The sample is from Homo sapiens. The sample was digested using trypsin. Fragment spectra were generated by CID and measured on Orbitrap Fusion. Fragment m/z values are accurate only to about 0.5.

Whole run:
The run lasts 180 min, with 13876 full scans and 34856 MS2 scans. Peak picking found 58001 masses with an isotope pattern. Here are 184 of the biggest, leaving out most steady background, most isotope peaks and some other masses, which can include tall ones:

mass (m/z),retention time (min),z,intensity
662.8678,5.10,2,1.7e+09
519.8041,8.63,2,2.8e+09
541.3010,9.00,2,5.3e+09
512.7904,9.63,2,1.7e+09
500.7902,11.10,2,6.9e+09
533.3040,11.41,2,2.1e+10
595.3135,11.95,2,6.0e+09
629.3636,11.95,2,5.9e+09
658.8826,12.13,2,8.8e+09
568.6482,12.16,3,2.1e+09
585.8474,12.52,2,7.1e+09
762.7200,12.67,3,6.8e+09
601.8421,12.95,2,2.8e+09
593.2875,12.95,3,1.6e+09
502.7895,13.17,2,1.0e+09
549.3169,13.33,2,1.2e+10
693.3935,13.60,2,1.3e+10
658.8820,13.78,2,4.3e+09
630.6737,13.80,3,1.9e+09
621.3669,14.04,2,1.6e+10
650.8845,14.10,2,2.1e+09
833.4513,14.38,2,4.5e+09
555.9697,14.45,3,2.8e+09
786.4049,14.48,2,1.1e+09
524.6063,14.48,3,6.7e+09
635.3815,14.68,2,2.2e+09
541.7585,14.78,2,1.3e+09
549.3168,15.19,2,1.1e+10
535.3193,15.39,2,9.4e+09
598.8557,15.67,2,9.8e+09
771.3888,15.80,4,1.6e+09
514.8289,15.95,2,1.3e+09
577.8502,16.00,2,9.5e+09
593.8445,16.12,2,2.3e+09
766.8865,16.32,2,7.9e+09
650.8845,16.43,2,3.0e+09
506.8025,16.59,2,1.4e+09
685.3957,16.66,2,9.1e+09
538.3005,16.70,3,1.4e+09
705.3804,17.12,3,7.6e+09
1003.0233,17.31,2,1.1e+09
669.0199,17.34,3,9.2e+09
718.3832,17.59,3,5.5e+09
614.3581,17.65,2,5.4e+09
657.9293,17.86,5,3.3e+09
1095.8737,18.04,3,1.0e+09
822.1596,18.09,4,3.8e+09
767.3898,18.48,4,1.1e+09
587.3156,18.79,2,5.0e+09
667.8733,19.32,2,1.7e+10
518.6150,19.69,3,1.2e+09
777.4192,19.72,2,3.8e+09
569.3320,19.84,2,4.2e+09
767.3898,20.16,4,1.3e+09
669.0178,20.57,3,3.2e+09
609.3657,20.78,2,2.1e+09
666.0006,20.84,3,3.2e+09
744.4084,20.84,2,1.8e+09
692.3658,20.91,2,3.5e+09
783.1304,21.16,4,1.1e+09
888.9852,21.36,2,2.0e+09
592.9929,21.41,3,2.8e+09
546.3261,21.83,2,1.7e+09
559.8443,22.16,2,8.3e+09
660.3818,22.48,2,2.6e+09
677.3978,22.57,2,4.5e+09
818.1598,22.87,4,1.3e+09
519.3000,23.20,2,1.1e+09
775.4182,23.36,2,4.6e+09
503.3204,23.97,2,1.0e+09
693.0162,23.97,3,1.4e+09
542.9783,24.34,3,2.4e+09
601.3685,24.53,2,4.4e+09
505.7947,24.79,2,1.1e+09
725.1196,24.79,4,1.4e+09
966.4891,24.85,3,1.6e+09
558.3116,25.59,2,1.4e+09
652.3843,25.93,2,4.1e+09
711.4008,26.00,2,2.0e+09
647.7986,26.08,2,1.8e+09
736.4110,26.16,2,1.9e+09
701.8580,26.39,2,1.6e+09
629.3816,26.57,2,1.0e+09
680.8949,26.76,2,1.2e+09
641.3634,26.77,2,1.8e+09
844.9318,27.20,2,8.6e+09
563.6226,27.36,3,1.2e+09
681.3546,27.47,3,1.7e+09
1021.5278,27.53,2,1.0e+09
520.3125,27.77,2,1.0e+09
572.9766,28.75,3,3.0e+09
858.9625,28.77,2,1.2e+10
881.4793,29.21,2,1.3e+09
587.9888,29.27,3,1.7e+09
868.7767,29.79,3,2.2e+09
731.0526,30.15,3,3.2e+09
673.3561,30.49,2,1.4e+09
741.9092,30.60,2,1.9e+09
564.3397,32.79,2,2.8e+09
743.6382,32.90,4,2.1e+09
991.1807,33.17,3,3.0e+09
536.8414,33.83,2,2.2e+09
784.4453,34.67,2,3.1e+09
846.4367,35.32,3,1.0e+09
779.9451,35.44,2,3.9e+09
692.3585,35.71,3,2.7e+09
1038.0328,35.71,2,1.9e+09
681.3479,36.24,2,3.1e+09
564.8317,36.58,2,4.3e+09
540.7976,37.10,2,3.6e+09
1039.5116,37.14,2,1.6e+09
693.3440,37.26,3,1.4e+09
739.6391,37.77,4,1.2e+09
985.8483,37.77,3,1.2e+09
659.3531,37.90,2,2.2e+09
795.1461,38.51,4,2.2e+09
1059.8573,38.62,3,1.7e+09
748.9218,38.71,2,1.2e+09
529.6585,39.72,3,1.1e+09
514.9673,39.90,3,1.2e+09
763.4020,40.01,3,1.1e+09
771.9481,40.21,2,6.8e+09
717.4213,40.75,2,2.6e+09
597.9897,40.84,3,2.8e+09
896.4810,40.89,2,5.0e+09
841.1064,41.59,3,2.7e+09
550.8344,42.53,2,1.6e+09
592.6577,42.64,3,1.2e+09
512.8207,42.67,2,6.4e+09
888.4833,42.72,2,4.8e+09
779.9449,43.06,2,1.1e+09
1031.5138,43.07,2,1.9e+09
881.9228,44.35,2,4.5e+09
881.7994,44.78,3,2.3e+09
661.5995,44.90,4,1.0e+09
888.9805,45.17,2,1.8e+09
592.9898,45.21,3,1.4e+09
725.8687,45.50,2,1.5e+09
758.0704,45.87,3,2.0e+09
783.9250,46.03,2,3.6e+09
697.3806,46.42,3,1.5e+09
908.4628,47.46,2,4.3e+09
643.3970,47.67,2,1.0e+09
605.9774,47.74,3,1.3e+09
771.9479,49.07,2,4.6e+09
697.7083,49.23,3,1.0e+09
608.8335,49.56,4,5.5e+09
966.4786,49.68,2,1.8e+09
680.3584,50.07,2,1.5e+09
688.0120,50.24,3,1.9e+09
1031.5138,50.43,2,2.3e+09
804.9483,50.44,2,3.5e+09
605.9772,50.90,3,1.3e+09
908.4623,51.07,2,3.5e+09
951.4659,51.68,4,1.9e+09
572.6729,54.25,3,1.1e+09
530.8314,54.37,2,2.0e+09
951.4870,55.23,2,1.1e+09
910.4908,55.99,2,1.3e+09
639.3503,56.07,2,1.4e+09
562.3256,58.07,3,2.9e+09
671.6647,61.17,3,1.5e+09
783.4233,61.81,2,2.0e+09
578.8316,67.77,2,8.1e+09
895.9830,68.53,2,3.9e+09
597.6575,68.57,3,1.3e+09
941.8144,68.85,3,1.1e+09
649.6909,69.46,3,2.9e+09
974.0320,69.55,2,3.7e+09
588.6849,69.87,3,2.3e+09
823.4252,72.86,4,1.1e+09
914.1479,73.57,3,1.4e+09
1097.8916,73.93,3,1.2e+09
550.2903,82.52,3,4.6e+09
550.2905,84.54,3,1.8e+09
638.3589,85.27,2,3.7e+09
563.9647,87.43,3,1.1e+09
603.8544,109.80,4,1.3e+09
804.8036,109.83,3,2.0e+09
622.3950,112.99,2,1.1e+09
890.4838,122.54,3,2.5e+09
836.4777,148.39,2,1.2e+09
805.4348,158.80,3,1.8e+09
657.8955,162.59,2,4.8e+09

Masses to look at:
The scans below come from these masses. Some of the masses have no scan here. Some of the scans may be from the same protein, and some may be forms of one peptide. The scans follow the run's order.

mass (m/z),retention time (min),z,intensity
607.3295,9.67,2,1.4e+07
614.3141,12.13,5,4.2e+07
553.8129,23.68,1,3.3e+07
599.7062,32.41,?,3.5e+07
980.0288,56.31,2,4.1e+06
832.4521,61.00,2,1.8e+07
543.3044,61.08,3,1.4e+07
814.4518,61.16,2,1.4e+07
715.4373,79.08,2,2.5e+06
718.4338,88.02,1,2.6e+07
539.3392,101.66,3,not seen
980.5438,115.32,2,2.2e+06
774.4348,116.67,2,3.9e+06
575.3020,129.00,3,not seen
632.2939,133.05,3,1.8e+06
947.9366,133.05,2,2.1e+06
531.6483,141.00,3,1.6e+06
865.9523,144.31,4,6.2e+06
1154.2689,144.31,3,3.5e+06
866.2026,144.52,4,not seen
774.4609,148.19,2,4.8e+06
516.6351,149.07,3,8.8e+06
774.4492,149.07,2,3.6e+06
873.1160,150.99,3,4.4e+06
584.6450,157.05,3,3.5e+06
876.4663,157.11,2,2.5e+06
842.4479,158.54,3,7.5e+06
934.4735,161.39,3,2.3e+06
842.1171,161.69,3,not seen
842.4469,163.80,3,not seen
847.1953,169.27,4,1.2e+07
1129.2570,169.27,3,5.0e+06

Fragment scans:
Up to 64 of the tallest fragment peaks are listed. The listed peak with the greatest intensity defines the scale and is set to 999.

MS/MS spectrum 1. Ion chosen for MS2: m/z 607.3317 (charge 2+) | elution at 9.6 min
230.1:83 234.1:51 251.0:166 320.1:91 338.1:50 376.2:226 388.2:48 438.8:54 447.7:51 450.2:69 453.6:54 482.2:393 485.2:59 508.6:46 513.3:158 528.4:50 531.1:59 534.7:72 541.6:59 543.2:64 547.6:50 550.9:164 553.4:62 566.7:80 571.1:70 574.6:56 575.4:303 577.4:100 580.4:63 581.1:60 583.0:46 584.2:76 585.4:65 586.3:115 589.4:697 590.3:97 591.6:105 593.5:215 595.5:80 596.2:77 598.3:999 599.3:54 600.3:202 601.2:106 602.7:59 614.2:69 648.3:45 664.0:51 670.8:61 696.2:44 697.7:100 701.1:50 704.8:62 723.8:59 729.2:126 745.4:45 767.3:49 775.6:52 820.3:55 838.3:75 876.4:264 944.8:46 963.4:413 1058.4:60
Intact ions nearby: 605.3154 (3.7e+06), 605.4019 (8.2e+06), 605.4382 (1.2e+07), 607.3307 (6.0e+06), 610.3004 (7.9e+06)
Assignment: LHSFESHK(+229.16)
Chance of being right: 99%
What each peak is: precursor-H2O++ = 598.3 | y6 = 963.4 | y6++ = 482.2 | y5 = 876.4 | y1 = 376.2 | y3 = 600.3 | b2 = 251.0 | y7++ = 550.9 | y2 = 513.3 | y4 = 729.2 | y3 iso1 = 601.2 | b3-H2O = 320.1 | b7 = 838.3 | b5 = 614.2 | b4 = 485.2 | b7-H2O = 820.3 | y5++ = 438.8 | b3 = 338.1

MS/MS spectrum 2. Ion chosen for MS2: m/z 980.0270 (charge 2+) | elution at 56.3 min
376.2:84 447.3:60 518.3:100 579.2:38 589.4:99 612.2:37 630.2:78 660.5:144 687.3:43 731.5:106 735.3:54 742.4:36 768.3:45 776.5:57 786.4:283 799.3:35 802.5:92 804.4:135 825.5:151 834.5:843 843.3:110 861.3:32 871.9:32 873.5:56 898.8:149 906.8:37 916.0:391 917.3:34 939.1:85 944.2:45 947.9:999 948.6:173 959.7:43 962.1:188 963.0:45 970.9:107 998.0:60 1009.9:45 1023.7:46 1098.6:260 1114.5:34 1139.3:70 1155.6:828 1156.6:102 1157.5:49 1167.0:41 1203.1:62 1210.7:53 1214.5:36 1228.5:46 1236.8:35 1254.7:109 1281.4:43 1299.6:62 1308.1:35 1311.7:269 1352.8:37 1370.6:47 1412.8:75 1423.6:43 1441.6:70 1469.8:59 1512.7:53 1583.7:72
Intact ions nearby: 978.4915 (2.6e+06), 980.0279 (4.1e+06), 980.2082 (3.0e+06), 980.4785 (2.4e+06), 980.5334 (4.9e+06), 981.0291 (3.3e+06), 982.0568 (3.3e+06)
Assignment: AGYPTGTGVGPQAAAAAAAK(+229.16)
Chance of being right: 99%
What each peak is: y17++ = 834.5 | y11 = 1155.6 | y18++ = 916.0 | b9-H2O = 786.4 | y13 = 1311.7 | y10 = 1098.6 | y17-H2O++ = 825.5 | y5 = 660.5 | b9 = 804.4 | b10-H2O = 843.3 | y12 = 1254.7 | precursor-H2O++ = 970.9 | y6 = 731.5 | y11 iso1 = 1156.6 | y3 = 518.3 | y4 = 589.4 | y7 = 802.5 | y1 = 376.2 | b7-H2O = 630.2 | y14 = 1412.8 | b19 = 1583.7 | b17 = 1441.6 | b15 = 1299.6 | y2 = 447.3 | y15 = 1469.8 | a9 = 776.5 | y8 = 873.5 | y15++ = 735.3 | b14-H2O = 1210.7 | b18 = 1512.7 | b16 = 1370.6 | b14 = 1228.5 | b17-H2O = 1423.6 | b8-H2O = 687.3 | b16-H2O = 1352.8 | y12-H2O = 1236.8 | b10 = 861.3

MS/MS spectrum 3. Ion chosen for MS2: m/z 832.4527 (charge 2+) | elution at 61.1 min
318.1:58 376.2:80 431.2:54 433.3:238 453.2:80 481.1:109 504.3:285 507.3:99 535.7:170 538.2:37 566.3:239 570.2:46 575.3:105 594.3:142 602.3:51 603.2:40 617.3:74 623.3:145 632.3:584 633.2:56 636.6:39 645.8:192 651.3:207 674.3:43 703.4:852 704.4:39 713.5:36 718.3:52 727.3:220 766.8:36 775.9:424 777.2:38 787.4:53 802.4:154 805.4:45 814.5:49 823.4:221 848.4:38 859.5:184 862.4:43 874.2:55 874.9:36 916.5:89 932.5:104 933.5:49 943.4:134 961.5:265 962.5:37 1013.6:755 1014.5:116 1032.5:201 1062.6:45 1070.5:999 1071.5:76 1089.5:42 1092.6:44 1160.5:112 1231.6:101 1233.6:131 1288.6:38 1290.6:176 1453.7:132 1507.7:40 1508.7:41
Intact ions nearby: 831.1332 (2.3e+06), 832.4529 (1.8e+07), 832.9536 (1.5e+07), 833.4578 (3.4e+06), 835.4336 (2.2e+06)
Assignment: LPYGYGPGGVAGAAGK(+229.16)
Chance of being right: 99%
What each peak is: y11 = 1070.5 | y6 = 703.4 | y10 = 1013.6 | y5 = 632.3 | y15++ = 775.9 | y3 = 504.3 | b10 = 961.5 | a5 = 566.3 | y2 = 433.3 | precursor-H2O++ = 823.4 | y14++ = 727.3 | b6 = 651.3 | b11 = 1032.5 | y13++ = 645.8 | y8 = 859.5 | y13 = 1290.6 | y11++ = 535.7 | y7 = 802.4 | a6 = 623.3 | b5 = 594.3 | b10-H2O = 943.4 | y14 = 1453.7 | y12 = 1233.6 | b13 = 1160.5 | y4 = 575.3 | b14 = 1231.6 | y10++ = 507.3 | y9 = 916.5 | y1 = 376.2 | y12++ = 617.3 | b4 = 431.2 | b8-H2O = 787.4 | b8 = 805.4 | b9 = 862.4 | b12 = 1089.5 | y6 iso1 = 704.4 | b15 = 1288.6 | b10 iso1 = 962.5

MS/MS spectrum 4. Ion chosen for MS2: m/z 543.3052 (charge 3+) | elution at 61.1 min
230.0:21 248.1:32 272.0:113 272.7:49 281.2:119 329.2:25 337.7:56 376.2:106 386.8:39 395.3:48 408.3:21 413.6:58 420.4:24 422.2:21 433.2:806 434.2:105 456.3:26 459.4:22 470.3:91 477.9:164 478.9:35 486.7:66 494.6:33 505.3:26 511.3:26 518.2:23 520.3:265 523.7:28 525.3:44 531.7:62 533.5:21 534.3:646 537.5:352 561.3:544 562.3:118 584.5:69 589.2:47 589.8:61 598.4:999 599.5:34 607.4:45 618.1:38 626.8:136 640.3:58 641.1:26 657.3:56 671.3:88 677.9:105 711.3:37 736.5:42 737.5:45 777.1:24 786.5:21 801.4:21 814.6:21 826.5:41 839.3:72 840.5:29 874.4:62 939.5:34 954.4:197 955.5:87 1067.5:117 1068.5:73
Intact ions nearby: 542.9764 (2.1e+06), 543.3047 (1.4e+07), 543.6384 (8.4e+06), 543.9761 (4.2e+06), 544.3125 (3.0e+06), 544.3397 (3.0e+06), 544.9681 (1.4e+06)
Assignment: IHFIEAQDLQGK(+229.16)
Chance of being right: 99%
What each peak is: b10++ = 598.4 | y2 = 433.2 | b9++ = 534.3 | y3 = 561.3 | precursor-H2O+++ = 537.5 | b8 = 954.4 | b8++ = 477.9 | b11++ = 626.8 | y3++ = 281.2 | y3 iso1 = 562.3 | b9 = 1067.5 | y1 = 376.2 | y2 iso1 = 434.2 | b8 iso1 = 955.5 | b9 iso1 = 1068.5 | b7 = 839.3 | b5 = 640.3 | y4-NH3 = 657.3 | b6 = 711.3 | b7 iso1 = 840.5 | b5 iso1 = 641.1 | b4 = 511.3 | y6++ = 459.4

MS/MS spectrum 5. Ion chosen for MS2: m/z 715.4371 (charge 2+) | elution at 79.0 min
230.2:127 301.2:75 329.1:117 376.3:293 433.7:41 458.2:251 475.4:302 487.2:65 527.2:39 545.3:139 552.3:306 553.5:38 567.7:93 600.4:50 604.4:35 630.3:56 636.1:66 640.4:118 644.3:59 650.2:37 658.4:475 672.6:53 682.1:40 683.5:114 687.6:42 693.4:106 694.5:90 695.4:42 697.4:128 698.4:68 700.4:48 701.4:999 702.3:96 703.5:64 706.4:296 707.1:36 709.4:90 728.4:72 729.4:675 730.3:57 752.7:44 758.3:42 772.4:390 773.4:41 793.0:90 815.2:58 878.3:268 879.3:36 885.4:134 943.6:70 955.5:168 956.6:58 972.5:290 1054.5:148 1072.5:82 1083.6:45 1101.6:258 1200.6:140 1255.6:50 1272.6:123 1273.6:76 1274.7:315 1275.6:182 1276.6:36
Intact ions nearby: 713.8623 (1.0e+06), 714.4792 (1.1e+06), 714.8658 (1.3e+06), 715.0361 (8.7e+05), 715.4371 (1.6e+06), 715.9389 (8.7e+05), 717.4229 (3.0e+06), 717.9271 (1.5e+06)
Assignment: (+229.16)-VESLAPEVK(+229.16)
Chance of being right: 99%
What each peak is: y4 = 701.4 | b5 = 729.4 | b4 = 658.4 | y5 = 772.4 | y2 = 475.4 | precursor-H2O++ = 706.4 | y1 = 376.3 | y7 = 972.5 | y8 = 1101.6 | b2 = 458.2 | b7 = 955.5 | b8 = 1054.5 | b3 = 545.3 | y6 = 885.4 | b4-H2O = 640.4 | b1 = 329.1 | y4-H2O = 683.5 | y4 iso1 = 702.3 | a1 = 301.2 | b7 iso1 = 956.6 | b5 iso1 = 730.3 | a4 = 630.3 | y8-H2O = 1083.6 | y5 iso1 = 773.4 | b3-H2O = 527.2 | y3 = 604.4

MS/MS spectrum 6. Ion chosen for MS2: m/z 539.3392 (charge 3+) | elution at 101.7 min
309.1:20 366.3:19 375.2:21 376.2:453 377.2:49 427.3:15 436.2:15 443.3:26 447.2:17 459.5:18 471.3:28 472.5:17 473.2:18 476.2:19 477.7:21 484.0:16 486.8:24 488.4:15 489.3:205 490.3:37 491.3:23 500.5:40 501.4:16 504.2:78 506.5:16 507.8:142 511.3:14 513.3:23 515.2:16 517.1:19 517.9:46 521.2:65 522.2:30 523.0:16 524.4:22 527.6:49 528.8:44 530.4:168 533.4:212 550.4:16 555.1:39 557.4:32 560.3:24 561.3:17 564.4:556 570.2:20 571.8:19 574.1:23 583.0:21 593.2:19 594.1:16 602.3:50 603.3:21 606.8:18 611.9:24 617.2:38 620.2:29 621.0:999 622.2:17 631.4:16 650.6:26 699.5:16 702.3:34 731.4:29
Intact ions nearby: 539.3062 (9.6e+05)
Assignment: (+229.16)-FPQIGELILK(+229.16)
Chance of being right: 90%
What each peak is: b9++ = 621.0 | b8++ = 564.4 | y1 = 376.2 | precursor-H2O+++ = 533.4 | y2 = 489.3 | y7++ or b7++ = 507.8 | y2 iso1 = 490.3 | y2-H2O = 471.3

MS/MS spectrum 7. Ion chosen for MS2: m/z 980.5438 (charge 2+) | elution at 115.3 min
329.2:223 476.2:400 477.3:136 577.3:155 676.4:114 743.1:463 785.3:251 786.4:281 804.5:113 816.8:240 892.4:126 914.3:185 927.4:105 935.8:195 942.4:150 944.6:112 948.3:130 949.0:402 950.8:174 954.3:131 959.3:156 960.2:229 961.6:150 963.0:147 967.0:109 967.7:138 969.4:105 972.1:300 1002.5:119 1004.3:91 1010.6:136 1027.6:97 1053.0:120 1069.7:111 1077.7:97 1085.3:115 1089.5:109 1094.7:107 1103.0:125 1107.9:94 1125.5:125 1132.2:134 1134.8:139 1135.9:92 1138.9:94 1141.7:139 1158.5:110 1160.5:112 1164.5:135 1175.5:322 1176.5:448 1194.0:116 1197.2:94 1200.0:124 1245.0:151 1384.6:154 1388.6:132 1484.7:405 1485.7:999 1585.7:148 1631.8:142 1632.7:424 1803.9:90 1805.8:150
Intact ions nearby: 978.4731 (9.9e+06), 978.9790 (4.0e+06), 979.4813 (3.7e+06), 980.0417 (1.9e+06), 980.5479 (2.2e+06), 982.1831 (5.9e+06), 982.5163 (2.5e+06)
Assignment: (+229.16)-VFPPDEIEQVSNK(+229.16)
Chance of being right: 99%
What each peak is: y11++ = 743.1 | y11 = 1484.7 | b2 = 476.2 | y8 = 1175.5 | y5-H2O = 786.4 | b5 = 785.3 | b1 = 329.2 | b6 = 914.3 | y3 = 577.3 | y12 = 1631.8 | b2 iso1 = 477.3 | y4 = 676.4 | y5 = 804.5 | b7 = 1027.6

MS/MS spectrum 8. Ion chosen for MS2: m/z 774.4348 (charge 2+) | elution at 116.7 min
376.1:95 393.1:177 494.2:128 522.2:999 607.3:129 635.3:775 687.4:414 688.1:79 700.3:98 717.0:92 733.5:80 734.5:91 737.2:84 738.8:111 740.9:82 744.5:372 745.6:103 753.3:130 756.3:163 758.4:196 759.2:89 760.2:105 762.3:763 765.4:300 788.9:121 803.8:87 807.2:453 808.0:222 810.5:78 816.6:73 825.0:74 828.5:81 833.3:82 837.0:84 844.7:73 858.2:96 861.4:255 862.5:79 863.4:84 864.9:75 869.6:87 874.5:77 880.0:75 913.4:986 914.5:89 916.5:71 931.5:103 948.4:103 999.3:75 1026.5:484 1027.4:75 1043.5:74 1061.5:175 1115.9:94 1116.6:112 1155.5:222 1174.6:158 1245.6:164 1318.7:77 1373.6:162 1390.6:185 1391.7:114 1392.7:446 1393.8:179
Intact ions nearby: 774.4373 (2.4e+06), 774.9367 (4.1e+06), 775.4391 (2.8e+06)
Assignment: (+229.16)-YEIPESLLAQR
Chance of being right: 99%
What each peak is: b2 = 522.2 | y8 = 913.4 | b3 = 635.3 | y9 = 1026.5 | y6 = 687.4 | precursor-H2O++ = 765.4 | b5 = 861.4 | y10 = 1155.5 | b1 = 393.1 | b7 = 1061.5 | b9 = 1245.6 | b10 = 1373.6 | b8 = 1174.6 | a3 = 607.3 | a2 = 494.2 | b6 = 948.4 | y8 iso1 = 914.5 | b5 iso1 = 862.5 | y9 iso1 = 1027.4 | b7-H2O = 1043.5 | y7 = 816.6

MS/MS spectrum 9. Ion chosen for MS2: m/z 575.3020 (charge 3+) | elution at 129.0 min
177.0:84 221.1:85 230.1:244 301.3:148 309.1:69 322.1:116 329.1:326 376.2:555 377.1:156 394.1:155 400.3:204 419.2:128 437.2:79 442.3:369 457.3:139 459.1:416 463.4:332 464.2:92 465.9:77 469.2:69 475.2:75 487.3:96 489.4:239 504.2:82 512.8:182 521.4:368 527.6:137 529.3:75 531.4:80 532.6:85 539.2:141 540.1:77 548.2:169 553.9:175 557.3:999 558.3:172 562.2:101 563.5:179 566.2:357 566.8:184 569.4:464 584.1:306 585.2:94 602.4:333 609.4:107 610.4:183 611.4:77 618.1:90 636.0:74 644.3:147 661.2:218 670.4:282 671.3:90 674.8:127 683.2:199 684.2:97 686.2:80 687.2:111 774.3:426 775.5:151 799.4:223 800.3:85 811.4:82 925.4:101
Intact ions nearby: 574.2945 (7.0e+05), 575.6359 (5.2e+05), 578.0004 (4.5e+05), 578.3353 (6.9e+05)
Assignment: (+229.16)-VDIIENQVM(+15.99)DFR
Chance of being right: 99%
What each peak is: b3 = 557.3 | precursor-H2O+++ = 569.4 | b7++ = 521.4 | y4-H2O = 566.2 | y7++ = 463.4 | b1 = 329.1 | y4 = 584.1 | b4 = 670.4 | b5 = 799.4 | y5 = 683.2 | b3 iso1 = 558.3 | a1 = 301.3 | b9++ = 644.3 | b3-H2O = 539.2 | b6++ = 457.3 | y8++ = 527.6 | y3-H2O = 419.2 | y2 = 322.1 | y7 = 925.4 | y5 iso1 = 684.2 | y4 iso1 = 585.2 | b4 iso1 = 671.3 | b5 iso1 = 800.3 | y6 = 811.4 | y3 = 437.2 | a3 = 529.3

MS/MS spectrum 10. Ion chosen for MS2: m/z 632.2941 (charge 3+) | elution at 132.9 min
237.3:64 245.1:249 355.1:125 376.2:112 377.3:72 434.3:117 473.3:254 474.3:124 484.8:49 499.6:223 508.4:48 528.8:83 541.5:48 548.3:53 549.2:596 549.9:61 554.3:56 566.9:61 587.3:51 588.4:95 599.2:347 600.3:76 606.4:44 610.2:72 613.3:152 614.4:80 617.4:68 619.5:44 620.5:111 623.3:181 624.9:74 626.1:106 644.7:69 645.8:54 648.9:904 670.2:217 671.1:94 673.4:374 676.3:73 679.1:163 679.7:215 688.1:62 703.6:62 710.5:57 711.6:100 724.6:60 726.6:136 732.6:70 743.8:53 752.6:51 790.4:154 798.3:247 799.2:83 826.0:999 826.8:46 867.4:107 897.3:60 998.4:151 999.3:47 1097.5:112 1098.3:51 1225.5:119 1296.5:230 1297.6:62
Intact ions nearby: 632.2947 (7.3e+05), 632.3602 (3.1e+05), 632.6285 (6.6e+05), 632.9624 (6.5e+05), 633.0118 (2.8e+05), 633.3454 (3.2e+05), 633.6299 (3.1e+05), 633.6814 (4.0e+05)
Assignment: (+229.16)-GC(+57.02)YWAMVQAPADAPE
Chance of being right: 99%
What each peak is: b13++ = 826.0 | b9++ = 648.9 | b7++ = 549.2 | y6 = 599.2 | y2 = 245.1 | y8 = 798.3 | b9 = 1296.5 | b6++ = 499.6 | y7 = 670.2 | b12++ = 790.4 | b8++ = 613.3 | b6 = 998.4 | b8 = 1225.5 | b5++ = 434.3 | b7 = 1097.5 | b5 = 867.4 | y7 iso1 = 671.1 | y8 iso1 = 799.2 | y6 iso1 = 600.3 | b3 = 610.2 | b9 iso1 = 1297.6 | y9 = 897.3 | b6 iso1 = 999.3

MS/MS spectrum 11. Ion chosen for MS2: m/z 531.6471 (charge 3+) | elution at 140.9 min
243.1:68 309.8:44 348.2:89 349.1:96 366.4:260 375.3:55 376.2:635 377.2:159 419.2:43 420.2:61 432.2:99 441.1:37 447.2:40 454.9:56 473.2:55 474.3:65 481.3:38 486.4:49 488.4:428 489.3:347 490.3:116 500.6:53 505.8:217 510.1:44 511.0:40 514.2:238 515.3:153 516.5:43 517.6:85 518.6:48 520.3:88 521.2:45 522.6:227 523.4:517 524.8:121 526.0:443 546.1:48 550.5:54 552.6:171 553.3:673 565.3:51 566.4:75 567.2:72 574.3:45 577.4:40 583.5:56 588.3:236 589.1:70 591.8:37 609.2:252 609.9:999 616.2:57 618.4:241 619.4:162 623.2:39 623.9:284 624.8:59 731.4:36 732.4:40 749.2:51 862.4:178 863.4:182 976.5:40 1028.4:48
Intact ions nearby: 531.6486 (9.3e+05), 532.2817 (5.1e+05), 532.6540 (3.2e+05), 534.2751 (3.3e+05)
Assignment: (+229.16)-EFDAGIIELK(+229.16)
Chance of being right: 99%
What each peak is: y1 = 376.2 | precursor-H2O+++ = 526.0 | b7++ = 488.4 | y2 = 489.3 | y4++ or b5-H2O++ = 366.4 | y3 = 618.4 | b6 = 862.4 | b8++ = 552.6 | y1 iso1 = 377.2 | y2 iso1 = 490.3 | b6++ = 432.2 | b5++ = 375.3 | y3++ = 309.8 | y4 = 731.4

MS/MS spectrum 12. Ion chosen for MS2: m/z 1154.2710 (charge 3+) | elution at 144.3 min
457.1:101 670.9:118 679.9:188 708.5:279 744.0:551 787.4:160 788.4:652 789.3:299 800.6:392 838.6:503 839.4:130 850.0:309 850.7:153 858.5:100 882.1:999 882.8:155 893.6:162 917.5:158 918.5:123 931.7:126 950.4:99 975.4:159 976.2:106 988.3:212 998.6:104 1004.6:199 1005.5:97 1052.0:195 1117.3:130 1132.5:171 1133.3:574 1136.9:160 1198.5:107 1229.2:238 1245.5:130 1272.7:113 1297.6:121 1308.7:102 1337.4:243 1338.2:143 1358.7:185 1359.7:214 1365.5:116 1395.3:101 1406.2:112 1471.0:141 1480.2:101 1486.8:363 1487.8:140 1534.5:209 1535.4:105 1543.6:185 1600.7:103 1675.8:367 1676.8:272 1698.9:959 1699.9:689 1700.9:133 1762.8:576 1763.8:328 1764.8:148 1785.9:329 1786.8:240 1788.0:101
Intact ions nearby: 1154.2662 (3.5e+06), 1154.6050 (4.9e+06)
Assignment: (+229.16)-QVSVTNDGSQLGALVSPEC(+57.02)GDLSEPTTLK(+229.16)
Chance of being right: 90%
What each peak is: y14++ = 882.1 | b15 = 1698.9 | b15 iso1 = 1699.9 | y5 = 788.4 | y14 = 1762.8 | y13++ = 838.6 | b14++ = 800.6 | y13 = 1675.8 | b13 or b27++ = 1486.8 | b16 = 1785.9 | y14 iso1 = 1763.8 | b15++ = 850.0 | y5 iso1 = 789.3 | b12++ = 708.5 | y13 iso1 = 1676.8 | b24++ = 1337.4 | b16 iso1 = 1786.8 | b22++ = 1229.2 | y16++ = 988.3 | y7 = 1004.6 | y18++ = 1052.0 | b11 = 1358.7 | b16++ = 893.6 | y6 = 917.5 | b10 = 1245.5 | y15++ = 931.7 | b23++ or y10-NH3 = 1272.7 | b2 = 457.1 | b6 = 858.5 | y7 iso1 = 1005.5

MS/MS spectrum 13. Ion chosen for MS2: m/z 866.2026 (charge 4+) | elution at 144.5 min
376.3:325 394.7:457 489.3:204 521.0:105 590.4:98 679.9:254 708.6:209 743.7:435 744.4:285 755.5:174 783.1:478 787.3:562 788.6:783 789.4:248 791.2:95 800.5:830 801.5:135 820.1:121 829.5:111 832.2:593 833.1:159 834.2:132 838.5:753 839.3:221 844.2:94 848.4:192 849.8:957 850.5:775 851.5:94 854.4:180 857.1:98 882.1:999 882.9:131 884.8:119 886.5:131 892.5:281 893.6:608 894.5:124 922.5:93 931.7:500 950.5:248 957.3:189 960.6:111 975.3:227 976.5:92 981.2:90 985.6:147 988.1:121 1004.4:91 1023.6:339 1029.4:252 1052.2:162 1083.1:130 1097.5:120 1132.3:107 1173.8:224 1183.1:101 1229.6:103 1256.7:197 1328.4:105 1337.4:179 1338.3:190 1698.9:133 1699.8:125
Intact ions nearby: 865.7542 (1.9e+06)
Assignment: (+229.16)-QVSVTNDGSQLGALVSPEC(+57.02)GDLSEPTTLK(+229.16) isolated at M+1
Chance of being right: 90%
What each peak is: y14++ = 882.1 | b15++ = 849.8 | b14++ = 800.5 | y5 = 788.6 | y13++ = 838.5 | b16++ = 893.6 | y15++ = 931.7 | y5++ = 394.7 | y17++ = 1023.6 | y1 = 376.3 | b5 = 744.4 | y5 iso1 = 789.4 | b12++ = 708.6 | y2 = 489.3 | b24++ = 1337.4 | y18++ = 1052.2 | b15 = 1698.9 | b15 iso1 = 1699.8 | y16++ = 988.1 | b24-H2O++ = 1328.4 | y3 = 590.4 | y15-H2O++ = 922.5 | y7 = 1004.4

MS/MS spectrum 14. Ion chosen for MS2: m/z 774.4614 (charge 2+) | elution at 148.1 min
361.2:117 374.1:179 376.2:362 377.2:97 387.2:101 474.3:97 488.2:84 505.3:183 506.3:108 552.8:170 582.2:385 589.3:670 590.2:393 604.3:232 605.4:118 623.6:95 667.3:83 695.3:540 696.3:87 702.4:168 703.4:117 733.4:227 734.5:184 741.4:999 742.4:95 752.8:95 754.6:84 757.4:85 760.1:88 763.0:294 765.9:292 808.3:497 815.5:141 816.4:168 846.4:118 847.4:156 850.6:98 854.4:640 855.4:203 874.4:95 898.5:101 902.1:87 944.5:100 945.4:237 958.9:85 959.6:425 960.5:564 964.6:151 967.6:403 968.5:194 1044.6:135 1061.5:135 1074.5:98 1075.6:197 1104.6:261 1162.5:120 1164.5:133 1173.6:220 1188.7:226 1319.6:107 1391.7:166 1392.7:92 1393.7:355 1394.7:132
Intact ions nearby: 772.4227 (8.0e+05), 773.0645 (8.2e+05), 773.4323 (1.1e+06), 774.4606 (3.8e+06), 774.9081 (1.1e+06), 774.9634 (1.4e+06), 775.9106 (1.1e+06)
Assignment: (+229.16)-MIDLIEVEK(+229.16)
Chance of being right: 99%
What each peak is: b3 = 589.3 | y6 = 959.6 | y1 = 376.2 | y3 = 604.3 | y4 = 733.4 | y2 = 505.3 | b4 = 702.4 | b5 = 815.5 | y5 = 846.4 | y3 iso1 = 605.4 | b1 = 361.2 | b6 = 944.5 | y7 = 1074.5 | y1 iso1 = 377.2 | b2 = 474.3 | y2-NH3 = 488.2

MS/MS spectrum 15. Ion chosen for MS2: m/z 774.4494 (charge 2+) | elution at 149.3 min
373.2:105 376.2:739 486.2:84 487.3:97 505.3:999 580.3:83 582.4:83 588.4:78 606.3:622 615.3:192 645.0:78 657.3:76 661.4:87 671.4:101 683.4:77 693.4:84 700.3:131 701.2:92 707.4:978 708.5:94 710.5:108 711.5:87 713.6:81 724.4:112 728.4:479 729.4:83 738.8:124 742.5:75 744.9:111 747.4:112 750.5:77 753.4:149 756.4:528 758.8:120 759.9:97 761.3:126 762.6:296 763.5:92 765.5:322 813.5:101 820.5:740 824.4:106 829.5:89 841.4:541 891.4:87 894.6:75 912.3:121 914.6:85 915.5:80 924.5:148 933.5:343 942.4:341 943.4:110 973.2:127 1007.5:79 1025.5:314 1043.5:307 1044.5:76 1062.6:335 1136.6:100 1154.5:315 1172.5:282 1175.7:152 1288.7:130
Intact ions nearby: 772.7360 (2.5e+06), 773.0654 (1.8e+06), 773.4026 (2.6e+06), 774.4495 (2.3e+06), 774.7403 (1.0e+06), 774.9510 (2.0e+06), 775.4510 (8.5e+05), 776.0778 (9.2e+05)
Assignment: MQLLEIITTEK(+229.16)
Chance of being right: 99%
What each peak is: y2 = 505.3 | y4 = 707.4 | y5 = 820.5 | y1 = 376.2 | y3 = 606.3 | b7 = 841.4 | b6 = 728.4 | y6 = 933.5 | b8 = 942.4 | y7 = 1062.6 | precursor-H2O++ = 765.5 | b10-H2O = 1154.5 | b9-H2O = 1025.5 | b9 = 1043.5 | b10 = 1172.5 | b5 = 615.3 | y8 = 1175.7 | b8-H2O = 924.5 | y9 = 1288.7 | b8 iso1 = 943.4 | b7-NH3 = 824.4 | b3 = 373.2 | a7 = 813.5 | y4 iso1 = 708.5 | b4 = 486.2 | b6 iso1 = 729.4 | y9++ = 645.0

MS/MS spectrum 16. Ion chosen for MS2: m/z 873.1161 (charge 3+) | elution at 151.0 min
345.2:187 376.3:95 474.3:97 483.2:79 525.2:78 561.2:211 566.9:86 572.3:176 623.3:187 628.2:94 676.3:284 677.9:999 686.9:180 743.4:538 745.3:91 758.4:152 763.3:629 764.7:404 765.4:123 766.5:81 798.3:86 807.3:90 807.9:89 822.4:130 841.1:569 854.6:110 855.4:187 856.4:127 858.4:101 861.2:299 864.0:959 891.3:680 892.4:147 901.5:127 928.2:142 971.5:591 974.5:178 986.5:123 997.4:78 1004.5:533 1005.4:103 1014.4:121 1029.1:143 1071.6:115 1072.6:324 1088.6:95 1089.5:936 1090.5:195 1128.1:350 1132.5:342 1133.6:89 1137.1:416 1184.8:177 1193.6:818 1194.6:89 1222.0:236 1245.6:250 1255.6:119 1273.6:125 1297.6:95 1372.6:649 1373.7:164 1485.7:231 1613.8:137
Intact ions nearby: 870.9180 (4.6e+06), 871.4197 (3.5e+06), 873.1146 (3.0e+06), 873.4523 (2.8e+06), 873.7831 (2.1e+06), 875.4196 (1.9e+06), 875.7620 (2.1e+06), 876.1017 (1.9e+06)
Assignment: (+229.16)-TLQWDTDPSVLQLQSDSELGR
Chance of being right: 99%
What each peak is: b10-H2O++ = 677.9 | b13++ = 864.0 | b7 = 1089.5 | b19++ = 1193.6 | y8 = 891.3 | b10 = 1372.6 | y7 = 763.3 | b15++ = 971.5 | b11++ = 743.4 | y9 = 1004.5 | b18++ = 1137.1 | y14++ = 764.7 | b18-H2O++ = 1128.1 | y10 = 1132.5 | b17++ = 1072.6 | y6 = 676.3 | y11 = 1245.6 | b20++ = 1222.0 | b11 = 1485.7 | y5 = 561.2 | b7 iso1 = 1090.5 | y3 = 345.2 | y11++ = 623.3 | b10++ = 686.9 | b6 = 974.5 | b3 = 572.3 | b10 iso1 = 1373.7 | b4 = 758.4 | y8 iso1 = 892.4 | b16++ = 1029.1 | b14++ = 928.2 | b12 = 1613.8 | y15++ = 822.4 | b9 = 1273.6 | y9-H2O = 986.5 | y18-H2O++ = 1014.4 | b9-H2O = 1255.6 | y9 iso1 = 1005.4 | y4 = 474.3 | y7-H2O = 745.3 | b12++ = 807.3 | y10 iso1 = 1133.6 | y10++ = 566.9

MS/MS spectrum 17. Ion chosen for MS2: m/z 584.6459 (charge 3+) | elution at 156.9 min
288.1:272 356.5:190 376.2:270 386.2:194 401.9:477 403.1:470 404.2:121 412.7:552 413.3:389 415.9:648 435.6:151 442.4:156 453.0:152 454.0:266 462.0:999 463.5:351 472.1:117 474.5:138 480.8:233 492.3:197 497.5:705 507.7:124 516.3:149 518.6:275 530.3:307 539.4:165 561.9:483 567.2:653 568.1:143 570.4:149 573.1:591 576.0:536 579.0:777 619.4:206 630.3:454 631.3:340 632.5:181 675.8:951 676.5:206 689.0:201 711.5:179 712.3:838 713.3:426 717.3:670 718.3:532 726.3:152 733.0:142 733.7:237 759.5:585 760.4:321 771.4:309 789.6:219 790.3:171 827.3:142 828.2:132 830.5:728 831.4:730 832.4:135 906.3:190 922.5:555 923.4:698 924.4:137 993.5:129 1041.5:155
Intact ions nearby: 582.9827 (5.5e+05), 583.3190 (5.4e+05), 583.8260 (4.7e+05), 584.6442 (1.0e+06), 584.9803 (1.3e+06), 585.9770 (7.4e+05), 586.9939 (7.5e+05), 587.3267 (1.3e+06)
Assignment: (+229.16)-VIC(+57.02)DIYENLDLR
Chance of being right: 99%
What each peak is: y7++ = 462.0 | b9++ = 675.8 | y11++ = 712.3 | b5 = 830.5 | b6++ = 497.5 | b4 = 717.3 | y6 = 759.5 | y7 = 922.5 | y9++ = 576.0 | b7++ = 561.9 | y5 = 630.3 | y6 iso1 = 760.4 | y8++ = 518.6 | y2 = 288.1 | b11++ = 789.6 | y3-NH3 = 386.2 | b2 = 442.4 | y4 = 516.3 | b10++ = 733.0 | b6 = 993.5

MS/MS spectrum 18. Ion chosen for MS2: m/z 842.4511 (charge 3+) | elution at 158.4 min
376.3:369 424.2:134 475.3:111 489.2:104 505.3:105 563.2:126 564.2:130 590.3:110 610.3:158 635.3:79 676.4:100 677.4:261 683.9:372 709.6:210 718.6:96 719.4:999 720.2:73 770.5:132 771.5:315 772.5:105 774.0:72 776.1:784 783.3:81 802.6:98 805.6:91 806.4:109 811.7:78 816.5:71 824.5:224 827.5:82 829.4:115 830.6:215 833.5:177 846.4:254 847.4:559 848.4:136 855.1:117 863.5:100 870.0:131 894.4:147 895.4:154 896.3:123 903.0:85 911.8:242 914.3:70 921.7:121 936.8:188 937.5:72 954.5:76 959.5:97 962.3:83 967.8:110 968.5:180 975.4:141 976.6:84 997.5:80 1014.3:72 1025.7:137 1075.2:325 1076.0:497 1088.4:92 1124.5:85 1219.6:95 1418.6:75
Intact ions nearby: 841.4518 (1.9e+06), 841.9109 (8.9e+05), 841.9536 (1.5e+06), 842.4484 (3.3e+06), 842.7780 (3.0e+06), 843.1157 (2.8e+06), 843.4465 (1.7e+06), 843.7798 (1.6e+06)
Assignment: (+229.16)-VTTMDAELEFAIQPN(+0.98)TTGK(+229.16)
Chance of being right: 60%
Could also be: (+229.16)-VTTMDAELEFAIQPNTTGK(+229.16) isolated at M+1, 25%
What each peak is (best match): b11++ = 719.4 | b12++ = 776.1 | y6 = 847.4 | b18++ = 1076.0 | b10++ = 683.9 | y1 = 376.3 | b9++ = 610.3 | y7 = 975.4 | y6++ = 424.2 | y6-H2O = 829.4 | y11++ = 718.6 | b9 = 1219.6 | y8 = 1088.4 | y7 iso1 = 976.6 | y4 = 635.3 | y11-NH3 = 1418.6

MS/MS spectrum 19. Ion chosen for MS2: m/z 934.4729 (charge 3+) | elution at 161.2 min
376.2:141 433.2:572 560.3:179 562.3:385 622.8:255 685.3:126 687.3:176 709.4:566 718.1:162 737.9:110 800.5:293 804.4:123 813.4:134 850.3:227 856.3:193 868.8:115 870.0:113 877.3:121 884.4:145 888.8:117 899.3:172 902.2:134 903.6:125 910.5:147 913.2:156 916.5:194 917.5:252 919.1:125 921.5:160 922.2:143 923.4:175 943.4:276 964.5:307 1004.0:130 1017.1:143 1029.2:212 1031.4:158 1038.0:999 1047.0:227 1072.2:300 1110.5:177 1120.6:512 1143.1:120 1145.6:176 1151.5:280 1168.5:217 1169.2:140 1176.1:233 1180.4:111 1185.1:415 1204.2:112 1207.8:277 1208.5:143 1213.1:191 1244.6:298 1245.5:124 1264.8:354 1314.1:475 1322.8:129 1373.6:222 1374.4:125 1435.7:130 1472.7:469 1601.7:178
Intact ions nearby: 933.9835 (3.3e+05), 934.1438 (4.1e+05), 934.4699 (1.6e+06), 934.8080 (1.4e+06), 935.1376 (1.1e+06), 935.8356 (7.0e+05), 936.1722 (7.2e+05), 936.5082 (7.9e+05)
Assignment: (+229.16)-ENSPFLNNVEVEQESFFEGK(+229.16)
Chance of being right: 99%
What each peak is: b16-H2O++ = 1038.0 | y2 = 433.2 | y4 = 709.4 | b17++ = 1120.6 | b11 = 1472.7 | b18++ = 1185.1 | y3 = 562.3 | b15-H2O++ = 964.5 | b9 = 1244.6 | y6 = 943.4 | b6 = 917.5 | b18-H2O++ = 1176.1 | b16++ = 1047.0 | b10 = 1373.6 | y5 or b13-H2O++ = 856.3 | b3 = 560.3 | b12 = 1601.7 | b10++ = 687.3 | b8 = 1145.6 | b6-H2O = 899.3 | b7 = 1031.4 | y1 = 376.2 | b9 iso1 = 1245.5 | b5 = 804.4

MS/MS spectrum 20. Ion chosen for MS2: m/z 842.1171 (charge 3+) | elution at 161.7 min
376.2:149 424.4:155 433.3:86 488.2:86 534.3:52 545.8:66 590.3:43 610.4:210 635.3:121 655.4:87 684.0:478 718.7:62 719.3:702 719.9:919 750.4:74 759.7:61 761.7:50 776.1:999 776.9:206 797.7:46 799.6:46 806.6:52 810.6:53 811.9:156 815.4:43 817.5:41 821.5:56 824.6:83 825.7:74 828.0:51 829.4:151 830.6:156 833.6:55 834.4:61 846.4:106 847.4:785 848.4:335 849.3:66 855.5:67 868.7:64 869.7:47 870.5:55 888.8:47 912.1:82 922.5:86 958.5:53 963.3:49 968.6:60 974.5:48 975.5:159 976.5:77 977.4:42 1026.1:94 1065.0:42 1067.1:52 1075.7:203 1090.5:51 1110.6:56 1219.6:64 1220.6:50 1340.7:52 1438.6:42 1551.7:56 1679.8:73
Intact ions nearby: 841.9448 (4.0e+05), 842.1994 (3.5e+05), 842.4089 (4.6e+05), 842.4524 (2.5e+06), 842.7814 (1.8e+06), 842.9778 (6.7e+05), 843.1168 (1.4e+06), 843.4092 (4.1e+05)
Assignment: (+229.16)-VTTMDAELEFAIQPNTTGK(+229.16)
Chance of being right: 90%
What each peak is: b12++ = 776.1 | b11++ = 719.3 | b10++ = 684.0 | b9++ = 610.4 | y6-NH3 = 829.4 | y1 = 376.2 | y4 = 635.3 | y6 = 846.4 | y2 = 433.3 | y7++ = 488.2 | b9 = 1219.6 | y3 = 534.3 | b8 = 1090.5 | b9 iso1 = 1220.6 | y7 = 974.5 | b7 = 977.4

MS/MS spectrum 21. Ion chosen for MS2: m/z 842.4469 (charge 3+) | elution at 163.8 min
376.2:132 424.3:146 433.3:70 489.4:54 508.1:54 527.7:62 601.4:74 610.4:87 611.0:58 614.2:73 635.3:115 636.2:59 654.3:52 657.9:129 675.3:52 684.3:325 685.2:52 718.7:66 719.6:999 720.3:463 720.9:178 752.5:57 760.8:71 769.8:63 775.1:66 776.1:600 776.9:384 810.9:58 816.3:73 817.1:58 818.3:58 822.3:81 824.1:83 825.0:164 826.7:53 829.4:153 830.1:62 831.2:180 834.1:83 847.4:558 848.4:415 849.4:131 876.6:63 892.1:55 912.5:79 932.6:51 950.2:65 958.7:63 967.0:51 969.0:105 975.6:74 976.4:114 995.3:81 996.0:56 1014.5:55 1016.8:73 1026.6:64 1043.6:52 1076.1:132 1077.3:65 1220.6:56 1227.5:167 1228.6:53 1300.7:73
Relative to scan 20, this peptide measures about 0.99 Da heavier. Recurring here: scan 20's b9++, b10++, b11++, b12++, y1, y2 and y4.
Assignment: (+229.16)-VTTMDAELEFAIQPN(+0.98)TTGK(+229.16)
Chance of being right: 90%
What each peak is: b11++ = 719.6 | b12++ = 776.1 | y6 = 847.4 | b10++ = 684.3 | y6-H2O = 829.4 | y6++ = 424.3 | y1 = 376.2 | y4 = 635.3 | b9++ = 610.4 | y7 = 975.6 | y2 = 433.3 | y12++ = 775.1 | y4 iso1 = 636.2 | y15++ = 932.6

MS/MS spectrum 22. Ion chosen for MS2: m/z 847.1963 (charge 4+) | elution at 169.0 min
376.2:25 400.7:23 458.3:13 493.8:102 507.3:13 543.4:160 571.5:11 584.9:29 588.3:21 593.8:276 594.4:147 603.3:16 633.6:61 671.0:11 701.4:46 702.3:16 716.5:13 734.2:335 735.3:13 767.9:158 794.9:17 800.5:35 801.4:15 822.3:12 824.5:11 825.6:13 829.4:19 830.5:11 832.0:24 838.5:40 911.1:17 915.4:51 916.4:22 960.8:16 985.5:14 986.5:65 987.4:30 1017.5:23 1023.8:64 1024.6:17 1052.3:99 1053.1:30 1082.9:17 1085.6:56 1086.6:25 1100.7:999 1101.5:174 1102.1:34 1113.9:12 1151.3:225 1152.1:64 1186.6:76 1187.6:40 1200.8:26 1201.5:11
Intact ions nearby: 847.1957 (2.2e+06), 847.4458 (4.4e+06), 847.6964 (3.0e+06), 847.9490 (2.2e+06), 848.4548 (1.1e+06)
Assignment: (+229.16)-GWDLVDAVTPGPQPTLEQLEEGGPRPLER
Chance of being right: 90%
What each peak is: y20++ = 1100.7 | y20+++ = 734.2 | b9++ = 593.8 | y21++ = 1151.3 | b8++ = 543.4 | y21+++ = 767.9 | b7++ = 493.8 | y19++ = 1052.3 | b9 = 1186.6 | b7 = 986.5 | y18++ = 1023.8 | b8 = 1085.6 | b6 = 915.4 | b4 = 701.4 | b9 iso1 = 1187.6 | b5 = 800.5 | b7 iso1 = 987.4 | y22++ = 1200.8 | b8 iso1 = 1086.6 | b14++ = 832.0 | b6 iso1 = 916.4 | b3 = 588.3 | b4 iso1 = 702.3 | b5 iso1 = 801.4

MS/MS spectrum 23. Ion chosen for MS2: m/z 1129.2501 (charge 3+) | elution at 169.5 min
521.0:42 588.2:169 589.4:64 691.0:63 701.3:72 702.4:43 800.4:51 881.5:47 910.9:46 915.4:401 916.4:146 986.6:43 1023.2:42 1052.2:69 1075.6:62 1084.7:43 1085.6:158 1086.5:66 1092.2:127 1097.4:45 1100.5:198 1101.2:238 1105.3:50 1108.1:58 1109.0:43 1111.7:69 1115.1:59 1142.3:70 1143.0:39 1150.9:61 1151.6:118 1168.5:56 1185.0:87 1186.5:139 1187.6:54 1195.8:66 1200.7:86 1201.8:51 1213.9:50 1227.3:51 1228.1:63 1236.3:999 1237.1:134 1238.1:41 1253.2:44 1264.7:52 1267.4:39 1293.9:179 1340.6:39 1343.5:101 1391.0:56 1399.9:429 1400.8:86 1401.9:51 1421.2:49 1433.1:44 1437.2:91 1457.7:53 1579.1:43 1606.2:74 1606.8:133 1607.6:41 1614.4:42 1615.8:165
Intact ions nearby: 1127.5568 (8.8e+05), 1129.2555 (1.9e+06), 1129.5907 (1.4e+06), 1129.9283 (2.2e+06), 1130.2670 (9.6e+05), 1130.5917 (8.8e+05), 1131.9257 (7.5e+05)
The same neutral mass as scan 22, at another charge and at about the same time. Shared peaks include scan 22's b5, b6, b7, b8, b9, y19++, y20++ and y22++.
Assignment: (+229.16)-GWDLVDAVTPGPQPTLEQLEEGGPRPLER
Chance of being right: 90%
What each peak is: y23++ = 1236.3 | y26++ = 1399.9 | b6 = 915.4 | y20++ = 1100.5 | y24++ = 1293.9 | b3 = 588.2 | b8 = 1085.6 | b6 iso1 = 916.4 | b9 = 1186.5 | y25++ = 1343.5 | b25++ = 1437.2 | y22++ = 1200.7 | b28++ = 1606.2 | b4 = 701.3 | y19++ = 1052.2 | b8 iso1 = 1086.5 | b3 iso1 = 589.4 | b19-H2O++ = 1115.1 | b9-H2O = 1168.5 | b9 iso1 = 1187.6 | b5 = 800.4 | y8 = 881.5 | y16++ = 910.9 | b21++ = 1253.2 | b7 = 986.6 | b4 iso1 = 702.4 | b11 = 1340.6

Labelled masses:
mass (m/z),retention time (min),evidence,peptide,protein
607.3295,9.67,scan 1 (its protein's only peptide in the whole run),LHSFESHK(+229.16),RBBP4 (rests on one peptide)
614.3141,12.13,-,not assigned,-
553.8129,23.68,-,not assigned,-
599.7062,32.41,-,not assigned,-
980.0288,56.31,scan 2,AGYPTGTGVGPQAAAAAAAK(+229.16),ELN (or a close relative)
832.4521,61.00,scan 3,LPYGYGPGGVAGAAGK(+229.16),ELN (or a close relative)
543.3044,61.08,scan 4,IHFIEAQDLQGK(+229.16),ESYT2
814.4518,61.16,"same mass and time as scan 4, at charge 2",IHFIEAQDLQGK(+229.16),ESYT2
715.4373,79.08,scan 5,(+229.16)-VESLAPEVK(+229.16),SYNE1
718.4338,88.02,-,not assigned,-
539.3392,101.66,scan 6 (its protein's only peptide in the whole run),(+229.16)-FPQIGELILK(+229.16),CWC22 (rests on one peptide)
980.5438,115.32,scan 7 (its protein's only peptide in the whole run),(+229.16)-VFPPDEIEQVSNK(+229.16),MTCH1 (rests on one peptide)
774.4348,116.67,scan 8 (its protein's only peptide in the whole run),(+229.16)-YEIPESLLAQR,SYTL4 (rests on one peptide)
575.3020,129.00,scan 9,(+229.16)-VDIIENQVM(+15.99)DFR,GSTM3
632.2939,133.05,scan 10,(+229.16)-GC(+57.02)YWAMVQAPADAPE,TAP1
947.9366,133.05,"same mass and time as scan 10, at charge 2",(+229.16)-GC(+57.02)YWAMVQAPADAPE,TAP1
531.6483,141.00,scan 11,(+229.16)-EFDAGIIELK(+229.16),SYNE1
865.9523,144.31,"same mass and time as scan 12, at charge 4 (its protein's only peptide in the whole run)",(+229.16)-QVSVTNDGSQLGALVSPEC(+57.02)GDLSEPTTLK(+229.16),IQSEC1 (rests on one peptide)
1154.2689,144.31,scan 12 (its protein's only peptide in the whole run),(+229.16)-QVSVTNDGSQLGALVSPEC(+57.02)GDLSEPTTLK(+229.16),IQSEC1 (rests on one peptide)
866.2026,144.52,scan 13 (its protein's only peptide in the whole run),(+229.16)-QVSVTNDGSQLGALVSPEC(+57.02)GDLSEPTTLK(+229.16) isolated at M+1,IQSEC1 (rests on one peptide)
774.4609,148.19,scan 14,(+229.16)-MIDLIEVEK(+229.16),ESYT2
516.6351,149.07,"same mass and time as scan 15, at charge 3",MQLLEIITTEK(+229.16),HADHA
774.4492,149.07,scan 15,MQLLEIITTEK(+229.16),HADHA
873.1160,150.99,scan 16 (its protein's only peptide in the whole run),(+229.16)-TLQWDTDPSVLQLQSDSELGR,DYNC1I1 (rests on one peptide)
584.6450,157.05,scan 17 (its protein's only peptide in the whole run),(+229.16)-VIC(+57.02)DIYENLDLR,ABLIM3 (or a close relative) (rests on one peptide)
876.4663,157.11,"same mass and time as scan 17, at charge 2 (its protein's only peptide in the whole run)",(+229.16)-VIC(+57.02)DIYENLDLR,ABLIM3 (or a close relative) (rests on one peptide)
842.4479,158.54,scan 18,(+229.16)-VTTMDAELEFAIQPN(+0.98)TTGK(+229.16) (modification uncertain),MSN (or a close relative)
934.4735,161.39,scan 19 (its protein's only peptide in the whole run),(+229.16)-ENSPFLNNVEVEQESFFEGK(+229.16),SLC12A7 (rests on one peptide)
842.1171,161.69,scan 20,(+229.16)-VTTMDAELEFAIQPNTTGK(+229.16),MSN (or a close relative)
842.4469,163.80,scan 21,(+229.16)-VTTMDAELEFAIQPN(+0.98)TTGK(+229.16),MSN (or a close relative)
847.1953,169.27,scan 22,(+229.16)-GWDLVDAVTPGPQPTLEQLEEGGPRPLER,INF2
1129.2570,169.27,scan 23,(+229.16)-GWDLVDAVTPGPQPTLEQLEEGGPRPLER,INF2

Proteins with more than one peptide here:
- Scans 2 and 3: 2 peptides of Isoform 1 of Elastin (ELN, P15502-1). These scans cover residues 226-261 of its 730 residues. Each could also come from a close relative.
- Scans 4 and 14: 2 peptides of Extended synaptotagmin-2 (ESYT2, A0FGR8). These scans cover residues 389-400 and 473-481 of its 921 residues.
- Scans 5 and 11: 2 peptides of Nesprin-1 (SYNE1, Q8NF91). These scans cover residues 2900-2908 and 6535-6544 of its 8797 residues.